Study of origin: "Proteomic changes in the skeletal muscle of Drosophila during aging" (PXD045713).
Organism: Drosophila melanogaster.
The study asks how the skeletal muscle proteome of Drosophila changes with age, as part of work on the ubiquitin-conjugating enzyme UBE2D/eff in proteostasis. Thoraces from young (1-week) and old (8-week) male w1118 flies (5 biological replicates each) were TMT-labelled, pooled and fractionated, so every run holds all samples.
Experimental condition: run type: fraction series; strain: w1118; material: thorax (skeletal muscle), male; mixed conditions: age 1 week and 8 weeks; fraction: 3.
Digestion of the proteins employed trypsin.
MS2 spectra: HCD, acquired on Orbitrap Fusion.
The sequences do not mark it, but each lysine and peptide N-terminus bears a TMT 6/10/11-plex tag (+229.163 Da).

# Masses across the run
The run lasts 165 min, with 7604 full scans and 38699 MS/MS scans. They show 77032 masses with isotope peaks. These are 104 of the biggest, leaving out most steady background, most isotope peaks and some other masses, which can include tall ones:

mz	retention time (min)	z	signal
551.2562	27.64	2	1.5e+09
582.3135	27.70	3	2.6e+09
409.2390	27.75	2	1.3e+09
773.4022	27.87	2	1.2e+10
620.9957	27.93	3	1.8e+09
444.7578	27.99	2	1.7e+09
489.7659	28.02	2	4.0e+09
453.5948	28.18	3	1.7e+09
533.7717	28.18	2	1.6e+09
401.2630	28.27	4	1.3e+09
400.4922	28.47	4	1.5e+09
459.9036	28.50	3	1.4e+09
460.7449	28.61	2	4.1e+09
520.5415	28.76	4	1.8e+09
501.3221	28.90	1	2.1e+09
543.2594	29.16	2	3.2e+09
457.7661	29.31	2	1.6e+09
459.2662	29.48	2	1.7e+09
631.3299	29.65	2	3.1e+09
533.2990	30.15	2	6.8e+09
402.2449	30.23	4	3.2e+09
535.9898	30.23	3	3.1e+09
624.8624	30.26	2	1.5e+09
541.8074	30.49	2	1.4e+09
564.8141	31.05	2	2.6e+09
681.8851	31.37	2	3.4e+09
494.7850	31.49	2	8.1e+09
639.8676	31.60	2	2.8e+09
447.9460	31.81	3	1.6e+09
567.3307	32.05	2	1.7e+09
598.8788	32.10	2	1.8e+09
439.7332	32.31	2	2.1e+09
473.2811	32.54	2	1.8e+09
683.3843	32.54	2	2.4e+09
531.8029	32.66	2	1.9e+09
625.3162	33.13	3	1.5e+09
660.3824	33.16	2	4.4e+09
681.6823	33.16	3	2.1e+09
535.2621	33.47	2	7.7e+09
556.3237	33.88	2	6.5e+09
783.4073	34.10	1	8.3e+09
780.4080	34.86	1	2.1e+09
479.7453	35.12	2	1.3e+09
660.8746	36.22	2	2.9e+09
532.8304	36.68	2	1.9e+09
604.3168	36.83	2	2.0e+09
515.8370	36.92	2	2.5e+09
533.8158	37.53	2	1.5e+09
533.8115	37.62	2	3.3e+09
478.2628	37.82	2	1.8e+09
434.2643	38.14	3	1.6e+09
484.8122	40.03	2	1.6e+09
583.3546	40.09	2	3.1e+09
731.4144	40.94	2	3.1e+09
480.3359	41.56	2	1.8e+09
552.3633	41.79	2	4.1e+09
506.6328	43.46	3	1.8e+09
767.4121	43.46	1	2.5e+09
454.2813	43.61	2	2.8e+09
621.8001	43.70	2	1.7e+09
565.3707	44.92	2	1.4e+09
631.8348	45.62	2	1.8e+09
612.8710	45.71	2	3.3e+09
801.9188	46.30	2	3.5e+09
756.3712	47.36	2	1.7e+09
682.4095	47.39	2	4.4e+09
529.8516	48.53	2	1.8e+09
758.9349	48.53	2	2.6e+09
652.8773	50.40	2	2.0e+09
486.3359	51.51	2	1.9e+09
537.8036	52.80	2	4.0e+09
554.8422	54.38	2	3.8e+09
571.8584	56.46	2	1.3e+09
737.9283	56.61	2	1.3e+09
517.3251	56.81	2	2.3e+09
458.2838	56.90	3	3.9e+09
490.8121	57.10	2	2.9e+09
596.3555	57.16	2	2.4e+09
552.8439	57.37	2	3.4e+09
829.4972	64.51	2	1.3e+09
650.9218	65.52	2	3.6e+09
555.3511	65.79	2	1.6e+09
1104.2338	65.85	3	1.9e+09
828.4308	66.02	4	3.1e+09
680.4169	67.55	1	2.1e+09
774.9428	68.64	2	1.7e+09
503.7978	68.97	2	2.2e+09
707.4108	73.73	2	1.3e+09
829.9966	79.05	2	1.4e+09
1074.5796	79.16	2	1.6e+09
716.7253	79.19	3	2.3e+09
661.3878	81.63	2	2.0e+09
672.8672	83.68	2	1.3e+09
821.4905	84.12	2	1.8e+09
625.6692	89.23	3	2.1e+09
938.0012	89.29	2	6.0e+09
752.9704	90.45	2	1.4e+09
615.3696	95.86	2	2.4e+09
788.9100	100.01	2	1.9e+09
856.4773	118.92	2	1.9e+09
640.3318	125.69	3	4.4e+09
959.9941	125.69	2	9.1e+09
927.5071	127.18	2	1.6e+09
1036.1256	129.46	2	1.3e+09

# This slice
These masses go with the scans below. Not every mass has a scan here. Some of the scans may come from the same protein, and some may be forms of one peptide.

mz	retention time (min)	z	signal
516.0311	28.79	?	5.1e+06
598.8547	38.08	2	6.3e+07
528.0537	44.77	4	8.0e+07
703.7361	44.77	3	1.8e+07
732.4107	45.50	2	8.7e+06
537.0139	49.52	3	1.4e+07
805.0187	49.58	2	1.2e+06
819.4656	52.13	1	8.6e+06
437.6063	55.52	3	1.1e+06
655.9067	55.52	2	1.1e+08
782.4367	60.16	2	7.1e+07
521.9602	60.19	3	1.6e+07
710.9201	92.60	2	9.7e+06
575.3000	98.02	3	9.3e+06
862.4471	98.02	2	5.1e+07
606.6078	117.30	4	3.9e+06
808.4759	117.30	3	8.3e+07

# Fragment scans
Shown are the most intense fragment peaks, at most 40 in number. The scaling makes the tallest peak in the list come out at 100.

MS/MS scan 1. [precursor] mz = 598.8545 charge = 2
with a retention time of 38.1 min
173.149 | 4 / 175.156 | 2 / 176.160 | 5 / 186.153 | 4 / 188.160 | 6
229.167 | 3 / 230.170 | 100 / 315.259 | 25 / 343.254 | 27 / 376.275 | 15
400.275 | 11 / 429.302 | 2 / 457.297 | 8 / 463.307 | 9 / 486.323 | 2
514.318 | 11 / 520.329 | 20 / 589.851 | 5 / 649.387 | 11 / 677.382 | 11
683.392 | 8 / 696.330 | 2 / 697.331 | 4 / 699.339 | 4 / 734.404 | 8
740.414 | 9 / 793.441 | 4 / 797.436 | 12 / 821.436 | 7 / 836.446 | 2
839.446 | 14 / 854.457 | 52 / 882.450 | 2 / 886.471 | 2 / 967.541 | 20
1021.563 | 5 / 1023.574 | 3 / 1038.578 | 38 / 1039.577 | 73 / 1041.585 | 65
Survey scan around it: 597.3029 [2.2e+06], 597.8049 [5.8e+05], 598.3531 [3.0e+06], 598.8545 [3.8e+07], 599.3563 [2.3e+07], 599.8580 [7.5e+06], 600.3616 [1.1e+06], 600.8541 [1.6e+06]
Top candidate: LGGGYGSK [0.99]
Protein: RE51958p (CG6045, Q86NS1)
Peaks accounted for:
173.149 | 4 [unknown] / 175.156 | 2 [unknown] / 176.160 | 5 [unknown] / 186.153 | 4 [unknown] / 188.160 | 6 [unknown]
229.167 | 3 [unknown] / 230.170 | 100 [whole tag] / 315.259 | 25 [a1] / 343.254 | 27 [b1] / 376.275 | 15 [y1]
400.275 | 11 [b2] / 429.302 | 2 [a3] / 457.297 | 8 [b3] / 463.307 | 9 [y2] / 486.323 | 2 [a4]
514.318 | 11 [b4] / 520.329 | 20 [y3] / 589.851 | 5 [precursor-H2O 2+] / 649.387 | 11 [a5] / 677.382 | 11 [b5]
683.392 | 8 [y4] / 696.330 | 2 [unknown] / 697.331 | 4 [unknown] / 699.339 | 4 [unknown] / 734.404 | 8 [b6]
740.414 | 9 [y5] / 793.441 | 4 [a7] / 797.436 | 12 [y6] / 821.436 | 7 [b7] / 836.446 | 2 [y7-H2O]
839.446 | 14 [unknown] / 854.457 | 52 [y7] / 882.450 | 2 [unknown] / 886.471 | 2 [unknown] / 967.541 | 20 [unknown]
1021.563 | 5 [unknown] / 1023.574 | 3 [unknown] / 1038.578 | 38 [unknown] / 1039.577 | 73 [unknown] / 1041.585 | 65 [unknown]

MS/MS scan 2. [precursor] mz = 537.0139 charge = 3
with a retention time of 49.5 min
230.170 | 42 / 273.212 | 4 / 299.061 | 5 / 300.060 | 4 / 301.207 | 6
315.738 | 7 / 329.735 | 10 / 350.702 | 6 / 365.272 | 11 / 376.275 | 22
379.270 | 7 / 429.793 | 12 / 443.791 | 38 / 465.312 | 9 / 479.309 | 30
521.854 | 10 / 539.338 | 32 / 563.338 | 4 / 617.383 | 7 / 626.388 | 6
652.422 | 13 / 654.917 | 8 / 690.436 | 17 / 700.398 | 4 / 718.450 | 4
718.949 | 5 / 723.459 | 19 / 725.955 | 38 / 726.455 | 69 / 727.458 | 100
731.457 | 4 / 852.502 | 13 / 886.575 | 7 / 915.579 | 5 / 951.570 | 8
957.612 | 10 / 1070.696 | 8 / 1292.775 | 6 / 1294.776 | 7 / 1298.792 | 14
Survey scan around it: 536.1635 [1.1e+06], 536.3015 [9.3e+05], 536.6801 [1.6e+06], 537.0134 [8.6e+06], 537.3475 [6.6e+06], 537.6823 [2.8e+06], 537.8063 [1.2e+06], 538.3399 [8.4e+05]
Top candidate: AKVEAIYK [0.99]
Protein: Drosophila dodeca-satellite protein 1 (Dp1, Q9U982)
Peaks accounted for:
230.170 | 42 [whole tag] / 273.212 | 4 [a1] / 299.061 | 5 [unknown] / 300.060 | 4 [unknown] / 301.207 | 6 [b1]
315.738 | 7 [unknown] / 329.735 | 10 [b2 2+] / 350.702 | 6 [unknown] / 365.272 | 11 [unknown] / 376.275 | 22 [y1]
379.270 | 7 [b3 2+] / 429.793 | 12 [unknown] / 443.791 | 38 [b4 2+] / 465.312 | 9 [unknown] / 479.309 | 30 [b5 2+]
521.854 | 10 [unknown] / 539.338 | 32 [y2] / 563.338 | 4 [unknown] / 617.383 | 7 [b7 2+] / 626.388 | 6 [unknown]
652.422 | 13 [y3] / 654.917 | 8 [y7 2+] / 690.436 | 17 [unknown] / 700.398 | 4 [unknown] / 718.450 | 4 [unknown]
718.949 | 5 [unknown] / 723.459 | 19 [y4] / 725.955 | 38 [unknown] / 726.455 | 69 [unknown] / 727.458 | 100 [unknown]
731.457 | 4 [unknown] / 852.502 | 13 [y5] / 886.575 | 7 [b4] / 915.579 | 5 [unknown] / 951.570 | 8 [y6]
957.612 | 10 [b5] / 1070.696 | 8 [b6] / 1292.775 | 6 [unknown] / 1294.776 | 7 [unknown] / 1298.792 | 14 [unknown]

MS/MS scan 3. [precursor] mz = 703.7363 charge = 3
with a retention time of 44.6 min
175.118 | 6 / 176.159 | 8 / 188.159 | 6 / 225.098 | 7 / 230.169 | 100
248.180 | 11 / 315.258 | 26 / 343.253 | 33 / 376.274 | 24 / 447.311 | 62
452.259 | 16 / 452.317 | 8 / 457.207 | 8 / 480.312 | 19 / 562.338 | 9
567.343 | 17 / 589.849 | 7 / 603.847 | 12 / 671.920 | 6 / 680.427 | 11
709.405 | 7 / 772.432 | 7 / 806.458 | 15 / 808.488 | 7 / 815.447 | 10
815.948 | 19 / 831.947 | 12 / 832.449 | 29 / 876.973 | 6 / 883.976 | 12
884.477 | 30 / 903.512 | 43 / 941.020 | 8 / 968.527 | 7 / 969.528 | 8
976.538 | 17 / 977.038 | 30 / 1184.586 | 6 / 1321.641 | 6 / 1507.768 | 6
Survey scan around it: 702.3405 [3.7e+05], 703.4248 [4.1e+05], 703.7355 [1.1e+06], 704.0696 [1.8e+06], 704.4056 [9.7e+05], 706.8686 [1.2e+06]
Top candidate: LHSIQNQRPPFDAK [0.99]
Protein: NADPH--cytochrome P450 reductase (Cpr, Q27597)
Peaks accounted for:
175.118 | 6 [unknown] / 176.159 | 8 [unknown] / 188.159 | 6 [unknown] / 225.098 | 7 [int HS] / 230.169 | 100 [whole tag]
248.180 | 11 [unknown] / 315.258 | 26 [a1] / 343.253 | 33 [b1] / 376.274 | 24 [y1] / 447.311 | 62 [y2]
452.259 | 16 [y6 2+] / 452.317 | 8 [a2] / 457.207 | 8 [int PPFD] / 480.312 | 19 [b2] / 562.338 | 9 [y3]
567.343 | 17 [b3] / 589.849 | 7 [unknown] / 603.847 | 12 [b8 2+] / 671.920 | 6 [unknown] / 680.427 | 11 [b4]
709.405 | 7 [y4] / 772.432 | 7 [unknown] / 806.458 | 15 [y5] / 808.488 | 7 [b5] / 815.447 | 10 [y12 2+]
815.948 | 19 [y12 2+ iso1] / 831.947 | 12 [b12 2+] / 832.449 | 29 [unknown] / 876.973 | 6 [unknown] / 883.976 | 12 [y13 2+]
884.477 | 30 [unknown] / 903.512 | 43 [y6] / 941.020 | 8 [unknown] / 968.527 | 7 [unknown] / 969.528 | 8 [unknown]
976.538 | 17 [unknown] / 977.038 | 30 [unknown] / 1184.586 | 6 [unknown] / 1321.641 | 6 [unknown] / 1507.768 | 6 [unknown]

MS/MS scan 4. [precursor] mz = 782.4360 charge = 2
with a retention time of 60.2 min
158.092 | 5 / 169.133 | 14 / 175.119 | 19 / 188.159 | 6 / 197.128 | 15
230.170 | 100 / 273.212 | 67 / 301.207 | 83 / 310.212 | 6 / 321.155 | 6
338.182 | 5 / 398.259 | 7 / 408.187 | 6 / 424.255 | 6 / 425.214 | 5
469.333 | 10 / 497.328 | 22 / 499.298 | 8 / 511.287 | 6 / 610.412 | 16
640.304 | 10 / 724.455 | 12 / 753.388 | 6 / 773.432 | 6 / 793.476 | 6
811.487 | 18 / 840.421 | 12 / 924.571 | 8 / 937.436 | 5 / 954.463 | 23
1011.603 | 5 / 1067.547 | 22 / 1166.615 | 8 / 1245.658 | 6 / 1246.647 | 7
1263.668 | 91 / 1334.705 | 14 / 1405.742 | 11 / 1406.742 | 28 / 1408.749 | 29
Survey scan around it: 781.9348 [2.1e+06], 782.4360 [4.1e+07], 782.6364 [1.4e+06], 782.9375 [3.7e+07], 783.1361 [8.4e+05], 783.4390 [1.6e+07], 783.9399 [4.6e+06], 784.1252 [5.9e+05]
Top candidate: APVINSISQSYR [0.99]
Protein: Glutactin (Glt, P33438)
Peaks accounted for:
158.092 | 5 [y1-NH3] / 169.133 | 14 [int PV-CO] / 175.119 | 19 [y1] / 188.159 | 6 [unknown] / 197.128 | 15 [int PV]
230.170 | 100 [whole tag] / 273.212 | 67 [a1] / 301.207 | 83 [b1] / 310.212 | 6 [int PVI] / 321.155 | 6 [y2-NH3]
338.182 | 5 [y2] / 398.259 | 7 [b2] / 408.187 | 6 [y3-NH3] / 424.255 | 6 [int PVIN] / 425.214 | 5 [y3]
469.333 | 10 [a3] / 497.328 | 22 [b3] / 499.298 | 8 [unknown] / 511.287 | 6 [int PVINS] / 610.412 | 16 [b4]
640.304 | 10 [y5] / 724.455 | 12 [b5] / 753.388 | 6 [y6] / 773.432 | 6 [precursor-H2O 2+] / 793.476 | 6 [b6-H2O]
811.487 | 18 [b6] / 840.421 | 12 [y7] / 924.571 | 8 [b7] / 937.436 | 5 [y8-NH3] / 954.463 | 23 [y8]
1011.603 | 5 [b8] / 1067.547 | 22 [y9] / 1166.615 | 8 [y10] / 1245.658 | 6 [y11-H2O] / 1246.647 | 7 [y11-NH3]
1263.668 | 91 [y11] / 1334.705 | 14 [unknown] / 1405.742 | 11 [unknown] / 1406.742 | 28 [unknown] / 1408.749 | 29 [unknown]

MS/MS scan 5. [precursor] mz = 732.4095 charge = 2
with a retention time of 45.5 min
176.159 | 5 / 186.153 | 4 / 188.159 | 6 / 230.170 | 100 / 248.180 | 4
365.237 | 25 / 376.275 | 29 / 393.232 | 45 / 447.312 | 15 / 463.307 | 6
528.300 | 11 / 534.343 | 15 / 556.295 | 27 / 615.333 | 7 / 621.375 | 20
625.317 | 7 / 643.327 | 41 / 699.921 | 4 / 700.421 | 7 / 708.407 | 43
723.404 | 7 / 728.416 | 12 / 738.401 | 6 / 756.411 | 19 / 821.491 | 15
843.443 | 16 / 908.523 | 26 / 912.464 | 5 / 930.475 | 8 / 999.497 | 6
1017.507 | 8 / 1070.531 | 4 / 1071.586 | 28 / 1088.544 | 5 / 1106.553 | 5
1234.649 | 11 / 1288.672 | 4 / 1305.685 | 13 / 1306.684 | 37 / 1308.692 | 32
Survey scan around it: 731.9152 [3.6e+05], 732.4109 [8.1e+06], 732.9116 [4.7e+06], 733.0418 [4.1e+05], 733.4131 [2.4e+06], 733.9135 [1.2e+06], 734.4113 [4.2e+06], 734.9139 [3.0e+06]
Top candidate: YYSISSSAK [0.99]
Protein: NADPH--cytochrome P450 reductase (Cpr, Q27597)
Peaks accounted for:
176.159 | 5 [unknown] / 186.153 | 4 [unknown] / 188.159 | 6 [unknown] / 230.170 | 100 [whole tag] / 248.180 | 4 [unknown]
365.237 | 25 [a1] / 376.275 | 29 [y1] / 393.232 | 45 [b1] / 447.312 | 15 [y2] / 463.307 | 6 [unknown]
528.300 | 11 [a2] / 534.343 | 15 [y3] / 556.295 | 27 [b2] / 615.333 | 7 [a3] / 621.375 | 20 [y4]
625.317 | 7 [b3-H2O] / 643.327 | 41 [b3] / 699.921 | 4 [unknown] / 700.421 | 7 [unknown] / 708.407 | 43 [y5]
723.404 | 7 [precursor-H2O 2+] / 728.416 | 12 [a4] / 738.401 | 6 [b4-H2O] / 756.411 | 19 [b4] / 821.491 | 15 [y6]
843.443 | 16 [b5] / 908.523 | 26 [y7] / 912.464 | 5 [b6-H2O] / 930.475 | 8 [b6] / 999.497 | 6 [b7-H2O]
1017.507 | 8 [b7] / 1070.531 | 4 [b8-H2O] / 1071.586 | 28 [y8] / 1088.544 | 5 [b8] / 1106.553 | 5 [unknown]
1234.649 | 11 [unknown] / 1288.672 | 4 [unknown] / 1305.685 | 13 [unknown] / 1306.684 | 37 [unknown] / 1308.692 | 32 [unknown]

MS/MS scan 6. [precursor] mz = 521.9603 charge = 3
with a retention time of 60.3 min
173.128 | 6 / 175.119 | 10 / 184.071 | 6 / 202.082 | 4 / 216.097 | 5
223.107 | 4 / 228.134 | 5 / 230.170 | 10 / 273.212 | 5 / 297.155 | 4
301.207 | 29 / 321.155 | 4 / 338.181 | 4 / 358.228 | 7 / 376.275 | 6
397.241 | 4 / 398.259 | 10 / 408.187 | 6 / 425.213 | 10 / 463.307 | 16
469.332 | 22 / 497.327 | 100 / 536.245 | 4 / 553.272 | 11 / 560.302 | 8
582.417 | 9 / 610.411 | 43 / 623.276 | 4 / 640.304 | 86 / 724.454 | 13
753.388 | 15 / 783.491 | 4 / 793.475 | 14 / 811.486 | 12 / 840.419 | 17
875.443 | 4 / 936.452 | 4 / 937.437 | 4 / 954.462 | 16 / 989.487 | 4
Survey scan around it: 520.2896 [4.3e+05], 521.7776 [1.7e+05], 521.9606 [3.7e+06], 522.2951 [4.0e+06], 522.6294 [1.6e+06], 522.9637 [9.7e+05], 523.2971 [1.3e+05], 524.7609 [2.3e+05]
Same neutral mass as scan 4, at another charge and at about the same time. Shared peaks include that scan's b6, y1, y2, y3, y5, y6, y7 and y8.
Top candidate: APVINSISQSYR [0.99]
Protein: Glutactin (Glt, P33438)
Peaks accounted for:
173.128 | 6 [unknown] / 175.119 | 10 [y1] / 184.071 | 6 [int NS-H2O] / 202.082 | 4 [int NS] / 216.097 | 5 [int SQ]
223.107 | 4 [unknown] / 228.134 | 5 [int IN] / 230.170 | 10 [whole tag] / 273.212 | 5 [a1] / 297.155 | 4 [unknown]
301.207 | 29 [b1] / 321.155 | 4 [y2-NH3] / 338.181 | 4 [y2] / 358.228 | 7 [unknown] / 376.275 | 6 [unknown]
397.241 | 4 [unknown] / 398.259 | 10 [b2] / 408.187 | 6 [y3-NH3] / 425.213 | 10 [y3] / 463.307 | 16 [unknown]
469.332 | 22 [a3] / 497.327 | 100 [b3] / 536.245 | 4 [y4-NH3] / 553.272 | 11 [y4] / 560.302 | 8 [unknown]
582.417 | 9 [a4] / 610.411 | 43 [b4] / 623.276 | 4 [y5-NH3] / 640.304 | 86 [y5] / 724.454 | 13 [b5]
753.388 | 15 [y6] / 783.491 | 4 [a6] / 793.475 | 14 [b6-H2O] / 811.486 | 12 [b6] / 840.419 | 17 [y7]
875.443 | 4 [unknown] / 936.452 | 4 [y8-H2O] / 937.437 | 4 [y8-NH3] / 954.462 | 16 [y8] / 989.487 | 4 [unknown]

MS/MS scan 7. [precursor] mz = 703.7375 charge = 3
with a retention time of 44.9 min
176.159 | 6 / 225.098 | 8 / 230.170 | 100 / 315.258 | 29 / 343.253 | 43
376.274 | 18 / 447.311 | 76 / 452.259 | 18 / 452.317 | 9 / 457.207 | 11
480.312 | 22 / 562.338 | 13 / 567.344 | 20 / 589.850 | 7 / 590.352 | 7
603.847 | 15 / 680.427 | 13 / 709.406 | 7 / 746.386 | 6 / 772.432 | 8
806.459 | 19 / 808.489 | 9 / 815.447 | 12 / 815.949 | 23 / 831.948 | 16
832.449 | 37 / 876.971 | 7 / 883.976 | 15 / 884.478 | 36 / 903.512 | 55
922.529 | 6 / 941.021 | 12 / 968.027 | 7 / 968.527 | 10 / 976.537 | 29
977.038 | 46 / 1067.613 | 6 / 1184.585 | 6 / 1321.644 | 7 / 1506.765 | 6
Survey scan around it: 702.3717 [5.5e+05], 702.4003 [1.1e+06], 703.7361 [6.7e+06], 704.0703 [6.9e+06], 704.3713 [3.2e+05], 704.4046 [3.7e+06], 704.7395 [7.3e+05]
The same precursor as scan 3 and at about the same time. The peaks in common include scan 3's y2, y3, y4, y5, y6, y6 2+, y12 2+ and y13 2+.
Top candidate: LHSIQNQRPPFDAK [0.99]
Protein: NADPH--cytochrome P450 reductase (Cpr, Q27597)
Peaks accounted for:
176.159 | 6 [unknown] / 225.098 | 8 [int HS] / 230.170 | 100 [whole tag] / 315.258 | 29 [a1] / 343.253 | 43 [b1]
376.274 | 18 [y1] / 447.311 | 76 [y2] / 452.259 | 18 [y6 2+] / 452.317 | 9 [a2] / 457.207 | 11 [int PPFD]
480.312 | 22 [b2] / 562.338 | 13 [y3] / 567.344 | 20 [b3] / 589.850 | 7 [unknown] / 590.352 | 7 [unknown]
603.847 | 15 [b8 2+] / 680.427 | 13 [b4] / 709.406 | 7 [y4] / 746.386 | 6 [unknown] / 772.432 | 8 [unknown]
806.459 | 19 [y5] / 808.489 | 9 [b5] / 815.447 | 12 [y12 2+] / 815.949 | 23 [unknown] / 831.948 | 16 [b12 2+]
832.449 | 37 [unknown] / 876.971 | 7 [unknown] / 883.976 | 15 [y13 2+] / 884.478 | 36 [unknown] / 903.512 | 55 [y6]
922.529 | 6 [b6] / 941.021 | 12 [unknown] / 968.027 | 7 [unknown] / 968.527 | 10 [unknown] / 976.537 | 29 [unknown]
977.038 | 46 [unknown] / 1067.613 | 6 [unknown] / 1184.585 | 6 [unknown] / 1321.644 | 7 [unknown] / 1506.765 | 6 [unknown]

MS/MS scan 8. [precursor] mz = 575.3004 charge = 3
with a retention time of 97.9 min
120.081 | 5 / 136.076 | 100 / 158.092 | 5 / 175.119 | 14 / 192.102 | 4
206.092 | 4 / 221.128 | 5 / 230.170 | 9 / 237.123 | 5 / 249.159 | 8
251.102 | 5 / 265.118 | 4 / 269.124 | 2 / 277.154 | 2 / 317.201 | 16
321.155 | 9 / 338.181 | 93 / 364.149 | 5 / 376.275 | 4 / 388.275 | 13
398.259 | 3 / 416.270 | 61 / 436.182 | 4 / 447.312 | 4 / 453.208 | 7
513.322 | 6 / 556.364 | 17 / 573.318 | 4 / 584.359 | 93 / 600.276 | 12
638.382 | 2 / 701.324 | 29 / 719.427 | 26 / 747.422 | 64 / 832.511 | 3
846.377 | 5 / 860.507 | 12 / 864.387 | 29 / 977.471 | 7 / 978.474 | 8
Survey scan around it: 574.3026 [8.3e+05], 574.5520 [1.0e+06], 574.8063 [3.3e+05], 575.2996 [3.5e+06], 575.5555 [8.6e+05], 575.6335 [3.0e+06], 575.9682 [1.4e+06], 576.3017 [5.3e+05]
Top candidate: SVPAYLYTFDYR [0.99]
Protein: Glutactin (Glt, P33438)
Peaks accounted for:
120.081 | 5 [imm(F)] / 136.076 | 100 [imm(Y)] / 158.092 | 5 [y1-NH3] / 175.119 | 14 [y1] / 192.102 | 4 [unknown]
206.092 | 4 [unknown] / 221.128 | 5 [unknown] / 230.170 | 9 [whole tag] / 237.123 | 5 [int YT-CO] / 249.159 | 8 [int YL-CO]
251.102 | 5 [unknown] / 265.118 | 4 [int YT] / 269.124 | 2 [unknown] / 277.154 | 2 [int YL] / 317.201 | 16 [b1]
321.155 | 9 [y2-NH3] / 338.181 | 93 [y2] / 364.149 | 5 [int TFD] / 376.275 | 4 [unknown] / 388.275 | 13 [a2]
398.259 | 3 [b2-H2O] / 416.270 | 61 [b2] / 436.182 | 4 [y3-NH3] / 447.312 | 4 [unknown] / 453.208 | 7 [y3]
513.322 | 6 [b3] / 556.364 | 17 [a4] / 573.318 | 4 [unknown] / 584.359 | 93 [b4] / 600.276 | 12 [y4]
638.382 | 2 [unknown] / 701.324 | 29 [y5] / 719.427 | 26 [a5] / 747.422 | 64 [b5] / 832.511 | 3 [a6]
846.377 | 5 [y6-H2O] / 860.507 | 12 [b6] / 864.387 | 29 [y6] / 977.471 | 7 [y7] / 978.474 | 8 [y7 iso1]

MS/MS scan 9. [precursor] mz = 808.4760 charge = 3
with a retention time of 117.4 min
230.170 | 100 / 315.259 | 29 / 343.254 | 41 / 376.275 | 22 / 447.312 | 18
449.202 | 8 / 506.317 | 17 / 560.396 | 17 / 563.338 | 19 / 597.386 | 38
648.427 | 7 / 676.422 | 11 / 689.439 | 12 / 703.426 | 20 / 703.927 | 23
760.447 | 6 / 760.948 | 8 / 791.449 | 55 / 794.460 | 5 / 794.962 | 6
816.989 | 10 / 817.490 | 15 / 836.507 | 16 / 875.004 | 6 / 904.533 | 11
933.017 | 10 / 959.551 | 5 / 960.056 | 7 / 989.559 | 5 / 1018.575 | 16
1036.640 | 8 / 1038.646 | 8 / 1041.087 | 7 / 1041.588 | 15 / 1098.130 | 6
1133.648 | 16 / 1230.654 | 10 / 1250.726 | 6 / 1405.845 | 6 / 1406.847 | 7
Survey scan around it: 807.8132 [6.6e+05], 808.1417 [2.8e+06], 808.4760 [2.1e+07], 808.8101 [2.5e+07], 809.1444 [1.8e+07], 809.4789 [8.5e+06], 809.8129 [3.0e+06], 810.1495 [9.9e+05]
Top candidate: IYGIDINPDKFELAK [0.99]
Protein: Alcohol dehydrogenase class-3 (Fdh, P46415)
Peaks accounted for:
230.170 | 100 [whole tag] / 315.259 | 29 [a1] / 343.254 | 41 [b1] / 376.275 | 22 [y1] / 447.312 | 18 [y2]
449.202 | 8 [int YGID] / 506.317 | 17 [b2] / 560.396 | 17 [y3] / 563.338 | 19 [b3] / 597.386 | 38 [y6 2+]
648.427 | 7 [a4] / 676.422 | 11 [b4] / 689.439 | 12 [y4] / 703.426 | 20 [y8 2+] / 703.927 | 23 [y8 2+ iso1]
760.447 | 6 [y9 2+] / 760.948 | 8 [y9 2+ iso1] / 791.449 | 55 [b5] / 794.460 | 5 [b10 2+] / 794.962 | 6 [b10 2+ iso1]
816.989 | 10 [y10 2+] / 817.490 | 15 [y10 2+ iso1] / 836.507 | 16 [y5] / 875.004 | 6 [unknown] / 904.533 | 11 [b6]
933.017 | 10 [unknown] / 959.551 | 5 [y13 2+] / 960.056 | 7 [y13 2+ iso1] / 989.559 | 5 [unknown] / 1018.575 | 16 [b7]
1036.640 | 8 [unknown] / 1038.646 | 8 [unknown] / 1041.087 | 7 [y14 2+] / 1041.588 | 15 [y14 2+ iso1] / 1098.130 | 6 [unknown]
1133.648 | 16 [unknown] / 1230.654 | 10 [b9] / 1250.726 | 6 [unknown] / 1405.845 | 6 [y8] / 1406.847 | 7 [y8 iso1]

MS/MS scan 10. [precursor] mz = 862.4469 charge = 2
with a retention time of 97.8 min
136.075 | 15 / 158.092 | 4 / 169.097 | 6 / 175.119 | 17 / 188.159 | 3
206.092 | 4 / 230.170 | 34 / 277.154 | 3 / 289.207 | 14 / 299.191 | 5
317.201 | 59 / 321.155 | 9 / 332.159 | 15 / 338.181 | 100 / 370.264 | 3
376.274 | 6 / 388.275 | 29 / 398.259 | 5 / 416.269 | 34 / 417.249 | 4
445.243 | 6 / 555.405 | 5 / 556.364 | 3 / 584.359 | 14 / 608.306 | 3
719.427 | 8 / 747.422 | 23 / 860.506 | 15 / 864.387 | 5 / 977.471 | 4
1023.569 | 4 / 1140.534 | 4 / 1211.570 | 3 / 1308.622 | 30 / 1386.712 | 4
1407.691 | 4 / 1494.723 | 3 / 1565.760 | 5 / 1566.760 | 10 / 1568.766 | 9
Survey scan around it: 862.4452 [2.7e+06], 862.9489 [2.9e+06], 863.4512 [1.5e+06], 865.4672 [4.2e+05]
Same neutral mass as scan 8, in a different charge state and at about the same time. Shared peaks include scan 8's b2, b4, b5, b6, y1, y2, y6 and y7.
Top candidate: SVPAYLYTFDYR [0.99]
Protein: Glutactin (Glt, P33438)
Peaks accounted for:
136.075 | 15 [imm(Y)] / 158.092 | 4 [y1-NH3] / 169.097 | 6 [int PA] / 175.119 | 17 [y1] / 188.159 | 3 [unknown]
206.092 | 4 [unknown] / 230.170 | 34 [whole tag] / 277.154 | 3 [int YL] / 289.207 | 14 [a1] / 299.191 | 5 [unknown]
317.201 | 59 [b1] / 321.155 | 9 [y2-NH3] / 332.159 | 15 [int PAY] / 338.181 | 100 [y2] / 370.264 | 3 [unknown]
376.274 | 6 [unknown] / 388.275 | 29 [a2] / 398.259 | 5 [b2-H2O] / 416.269 | 34 [b2] / 417.249 | 4 [unknown]
445.243 | 6 [int PAYL] / 555.405 | 5 [unknown] / 556.364 | 3 [a4] / 584.359 | 14 [b4] / 608.306 | 3 [int PAYLY]
719.427 | 8 [a5] / 747.422 | 23 [b5] / 860.506 | 15 [b6] / 864.387 | 5 [y6] / 977.471 | 4 [y7]
1023.569 | 4 [b7] / 1140.534 | 4 [y8] / 1211.570 | 3 [y9] / 1308.622 | 30 [y10] / 1386.712 | 4 [b10]
1407.691 | 4 [y11] / 1494.723 | 3 [unknown] / 1565.760 | 5 [unknown] / 1566.760 | 10 [unknown] / 1568.766 | 9 [unknown]

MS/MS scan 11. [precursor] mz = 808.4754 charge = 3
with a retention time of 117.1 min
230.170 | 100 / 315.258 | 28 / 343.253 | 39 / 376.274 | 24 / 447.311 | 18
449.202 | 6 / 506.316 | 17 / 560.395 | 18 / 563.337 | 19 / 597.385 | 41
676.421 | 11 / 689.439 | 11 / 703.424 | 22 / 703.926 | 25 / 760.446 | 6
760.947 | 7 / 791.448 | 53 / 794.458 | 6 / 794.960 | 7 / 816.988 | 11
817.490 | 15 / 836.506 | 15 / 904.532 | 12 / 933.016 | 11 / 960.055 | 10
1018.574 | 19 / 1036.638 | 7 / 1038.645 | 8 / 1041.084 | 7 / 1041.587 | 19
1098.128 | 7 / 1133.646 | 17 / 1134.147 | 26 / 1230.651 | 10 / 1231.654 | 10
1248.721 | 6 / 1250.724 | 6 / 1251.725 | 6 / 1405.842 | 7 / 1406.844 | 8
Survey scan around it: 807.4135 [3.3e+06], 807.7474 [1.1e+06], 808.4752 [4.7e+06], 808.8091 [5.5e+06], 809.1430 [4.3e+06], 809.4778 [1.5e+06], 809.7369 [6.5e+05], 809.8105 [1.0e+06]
The same precursor as scan 9 and at about the same time. The peaks in common include that scan's y4, y5, y6 2+, y8, y8 2+, y9 2+, y10 2+ and y14 2+.
Top candidate: IYGIDINPDKFELAK [0.99]
Protein: Alcohol dehydrogenase class-3 (Fdh, P46415)
Peaks accounted for:
230.170 | 100 [whole tag] / 315.258 | 28 [a1] / 343.253 | 39 [b1] / 376.274 | 24 [y1] / 447.311 | 18 [y2]
449.202 | 6 [int YGID] / 506.316 | 17 [b2] / 560.395 | 18 [y3] / 563.337 | 19 [b3] / 597.385 | 41 [y6 2+]
676.421 | 11 [b4] / 689.439 | 11 [y4] / 703.424 | 22 [y8 2+] / 703.926 | 25 [y8 2+ iso1] / 760.446 | 6 [y9 2+]
760.947 | 7 [y9 2+ iso1] / 791.448 | 53 [b5] / 794.458 | 6 [b10 2+] / 794.960 | 7 [b10 2+ iso1] / 816.988 | 11 [y10 2+]
817.490 | 15 [y10 2+ iso1] / 836.506 | 15 [y5] / 904.532 | 12 [b6] / 933.016 | 11 [unknown] / 960.055 | 10 [unknown]
1018.574 | 19 [b7] / 1036.638 | 7 [unknown] / 1038.645 | 8 [unknown] / 1041.084 | 7 [y14 2+] / 1041.587 | 19 [unknown]
1098.128 | 7 [unknown] / 1133.646 | 17 [unknown] / 1134.147 | 26 [unknown] / 1230.651 | 10 [b9] / 1231.654 | 10 [b9 iso1]
1248.721 | 6 [unknown] / 1250.724 | 6 [unknown] / 1251.725 | 6 [unknown] / 1405.842 | 7 [y8] / 1406.844 | 8 [y8 iso1]

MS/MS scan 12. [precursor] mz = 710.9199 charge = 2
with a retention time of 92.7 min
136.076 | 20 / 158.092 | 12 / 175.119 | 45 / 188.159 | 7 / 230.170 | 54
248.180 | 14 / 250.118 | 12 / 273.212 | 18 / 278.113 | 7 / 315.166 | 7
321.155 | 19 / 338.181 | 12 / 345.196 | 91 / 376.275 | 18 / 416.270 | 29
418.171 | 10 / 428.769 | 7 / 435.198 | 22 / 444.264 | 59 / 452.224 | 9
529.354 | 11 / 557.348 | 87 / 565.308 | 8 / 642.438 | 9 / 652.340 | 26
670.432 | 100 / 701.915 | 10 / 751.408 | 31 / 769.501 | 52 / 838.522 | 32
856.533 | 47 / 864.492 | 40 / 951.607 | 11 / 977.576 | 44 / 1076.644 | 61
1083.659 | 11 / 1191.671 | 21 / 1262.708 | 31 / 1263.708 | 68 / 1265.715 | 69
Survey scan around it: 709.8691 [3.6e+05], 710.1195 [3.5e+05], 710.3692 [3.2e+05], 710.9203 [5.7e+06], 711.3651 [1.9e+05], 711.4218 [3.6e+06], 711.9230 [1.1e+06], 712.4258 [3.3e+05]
Top candidate: DVLLVSINYR [0.99]
Protein: Glutactin (Glt, P33438)
Peaks accounted for:
136.076 | 20 [imm(Y)] / 158.092 | 12 [y1-NH3] / 175.119 | 45 [y1] / 188.159 | 7 [unknown] / 230.170 | 54 [whole tag]
248.180 | 14 [unknown] / 250.118 | 12 [int NY-CO] / 273.212 | 18 [unknown] / 278.113 | 7 [int NY] / 315.166 | 7 [int SIN]
321.155 | 19 [y2-NH3] / 338.181 | 12 [y2] / 345.196 | 91 [b1] / 376.275 | 18 [unknown] / 416.270 | 29 [a2]
418.171 | 10 [unknown] / 428.769 | 7 [unknown] / 435.198 | 22 [y3-NH3] / 444.264 | 59 [b2] / 452.224 | 9 [y3]
529.354 | 11 [a3] / 557.348 | 87 [b3] / 565.308 | 8 [y4] / 642.438 | 9 [a4] / 652.340 | 26 [y5]
670.432 | 100 [b4] / 701.915 | 10 [precursor-H2O 2+] / 751.408 | 31 [y6] / 769.501 | 52 [b5] / 838.522 | 32 [b6-H2O]
856.533 | 47 [b6] / 864.492 | 40 [y7] / 951.607 | 11 [b7-H2O] / 977.576 | 44 [y8] / 1076.644 | 61 [y9]
1083.659 | 11 [b8] / 1191.671 | 21 [unknown] / 1262.708 | 31 [unknown] / 1263.708 | 68 [unknown] / 1265.715 | 69 [unknown]

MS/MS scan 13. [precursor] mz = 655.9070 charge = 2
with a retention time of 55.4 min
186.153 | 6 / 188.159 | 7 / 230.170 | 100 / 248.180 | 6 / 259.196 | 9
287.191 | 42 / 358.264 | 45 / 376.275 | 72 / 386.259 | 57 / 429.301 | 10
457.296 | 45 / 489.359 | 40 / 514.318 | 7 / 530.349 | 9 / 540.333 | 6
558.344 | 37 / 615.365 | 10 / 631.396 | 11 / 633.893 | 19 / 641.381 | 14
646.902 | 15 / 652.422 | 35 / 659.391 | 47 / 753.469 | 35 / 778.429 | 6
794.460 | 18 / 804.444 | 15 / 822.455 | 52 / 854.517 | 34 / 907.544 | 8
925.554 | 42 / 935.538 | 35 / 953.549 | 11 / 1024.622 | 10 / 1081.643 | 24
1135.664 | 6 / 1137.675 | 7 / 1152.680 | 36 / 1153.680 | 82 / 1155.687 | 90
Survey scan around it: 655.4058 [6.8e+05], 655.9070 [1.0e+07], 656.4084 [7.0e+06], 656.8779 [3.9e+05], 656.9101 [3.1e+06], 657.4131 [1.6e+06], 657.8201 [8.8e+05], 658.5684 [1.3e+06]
Top candidate: GVATTYLK [0.99]
Protein: NADPH--cytochrome P450 reductase (Cpr, Q27597)
Peaks accounted for:
186.153 | 6 [unknown] / 188.159 | 7 [unknown] / 230.170 | 100 [whole tag] / 248.180 | 6 [unknown] / 259.196 | 9 [a1]
287.191 | 42 [b1] / 358.264 | 45 [a2] / 376.275 | 72 [y1] / 386.259 | 57 [b2] / 429.301 | 10 [a3]
457.296 | 45 [b3] / 489.359 | 40 [y2] / 514.318 | 7 [unknown] / 530.349 | 9 [a4] / 540.333 | 6 [b4-H2O]
558.344 | 37 [b4] / 615.365 | 10 [unknown] / 631.396 | 11 [a5] / 633.893 | 19 [unknown] / 641.381 | 14 [b5-H2O]
646.902 | 15 [precursor-H2O 2+] / 652.422 | 35 [y3] / 659.391 | 47 [b5] / 753.469 | 35 [y4] / 778.429 | 6 [unknown]
794.460 | 18 [a6] / 804.444 | 15 [b6-H2O] / 822.455 | 52 [b6] / 854.517 | 34 [y5] / 907.544 | 8 [y6-H2O]
925.554 | 42 [y6] / 935.538 | 35 [b7] / 953.549 | 11 [unknown] / 1024.622 | 10 [y7] / 1081.643 | 24 [unknown]
1135.664 | 6 [unknown] / 1137.675 | 7 [unknown] / 1152.680 | 36 [unknown] / 1153.680 | 82 [unknown] / 1155.687 | 90 [unknown]

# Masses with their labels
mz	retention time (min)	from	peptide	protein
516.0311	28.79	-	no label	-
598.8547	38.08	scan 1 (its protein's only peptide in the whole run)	LGGGYGSK	RE51958p (Q86NS1) (rests on one peptide)
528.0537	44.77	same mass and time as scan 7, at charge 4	LHSIQNQRPPFDAK	Cpr
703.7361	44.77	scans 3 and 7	LHSIQNQRPPFDAK	Cpr
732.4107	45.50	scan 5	YYSISSSAK	Cpr
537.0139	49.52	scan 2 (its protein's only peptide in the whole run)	AKVEAIYK	Dp1 (rests on one peptide)
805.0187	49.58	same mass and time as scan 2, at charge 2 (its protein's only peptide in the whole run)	AKVEAIYK	Dp1 (rests on one peptide)
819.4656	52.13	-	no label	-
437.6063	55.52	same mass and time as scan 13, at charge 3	GVATTYLK	Cpr
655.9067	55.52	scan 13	GVATTYLK	Cpr
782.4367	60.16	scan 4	APVINSISQSYR	Glt
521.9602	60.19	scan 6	APVINSISQSYR	Glt
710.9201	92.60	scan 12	DVLLVSINYR	Glt
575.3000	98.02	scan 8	SVPAYLYTFDYR	Glt
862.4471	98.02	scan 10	SVPAYLYTFDYR	Glt
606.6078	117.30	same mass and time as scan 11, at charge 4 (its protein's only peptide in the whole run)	IYGIDINPDKFELAK	Fdh (rests on one peptide)
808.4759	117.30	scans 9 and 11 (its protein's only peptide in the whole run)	IYGIDINPDKFELAK	Fdh (rests on one peptide)

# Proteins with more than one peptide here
- Scans 3, 5, 7 and 13: 3 peptides of NADPH--cytochrome P450 reductase (Cpr, Q27597). These scans cover residues 270-283, 459-467 and 492-499 of its 679 residues.
- Scans 4, 6, 8, 10 and 12: 3 peptides of Glutactin (Glt, P33438). These scans cover residues 187-196 and 460-483 of its 1026 residues.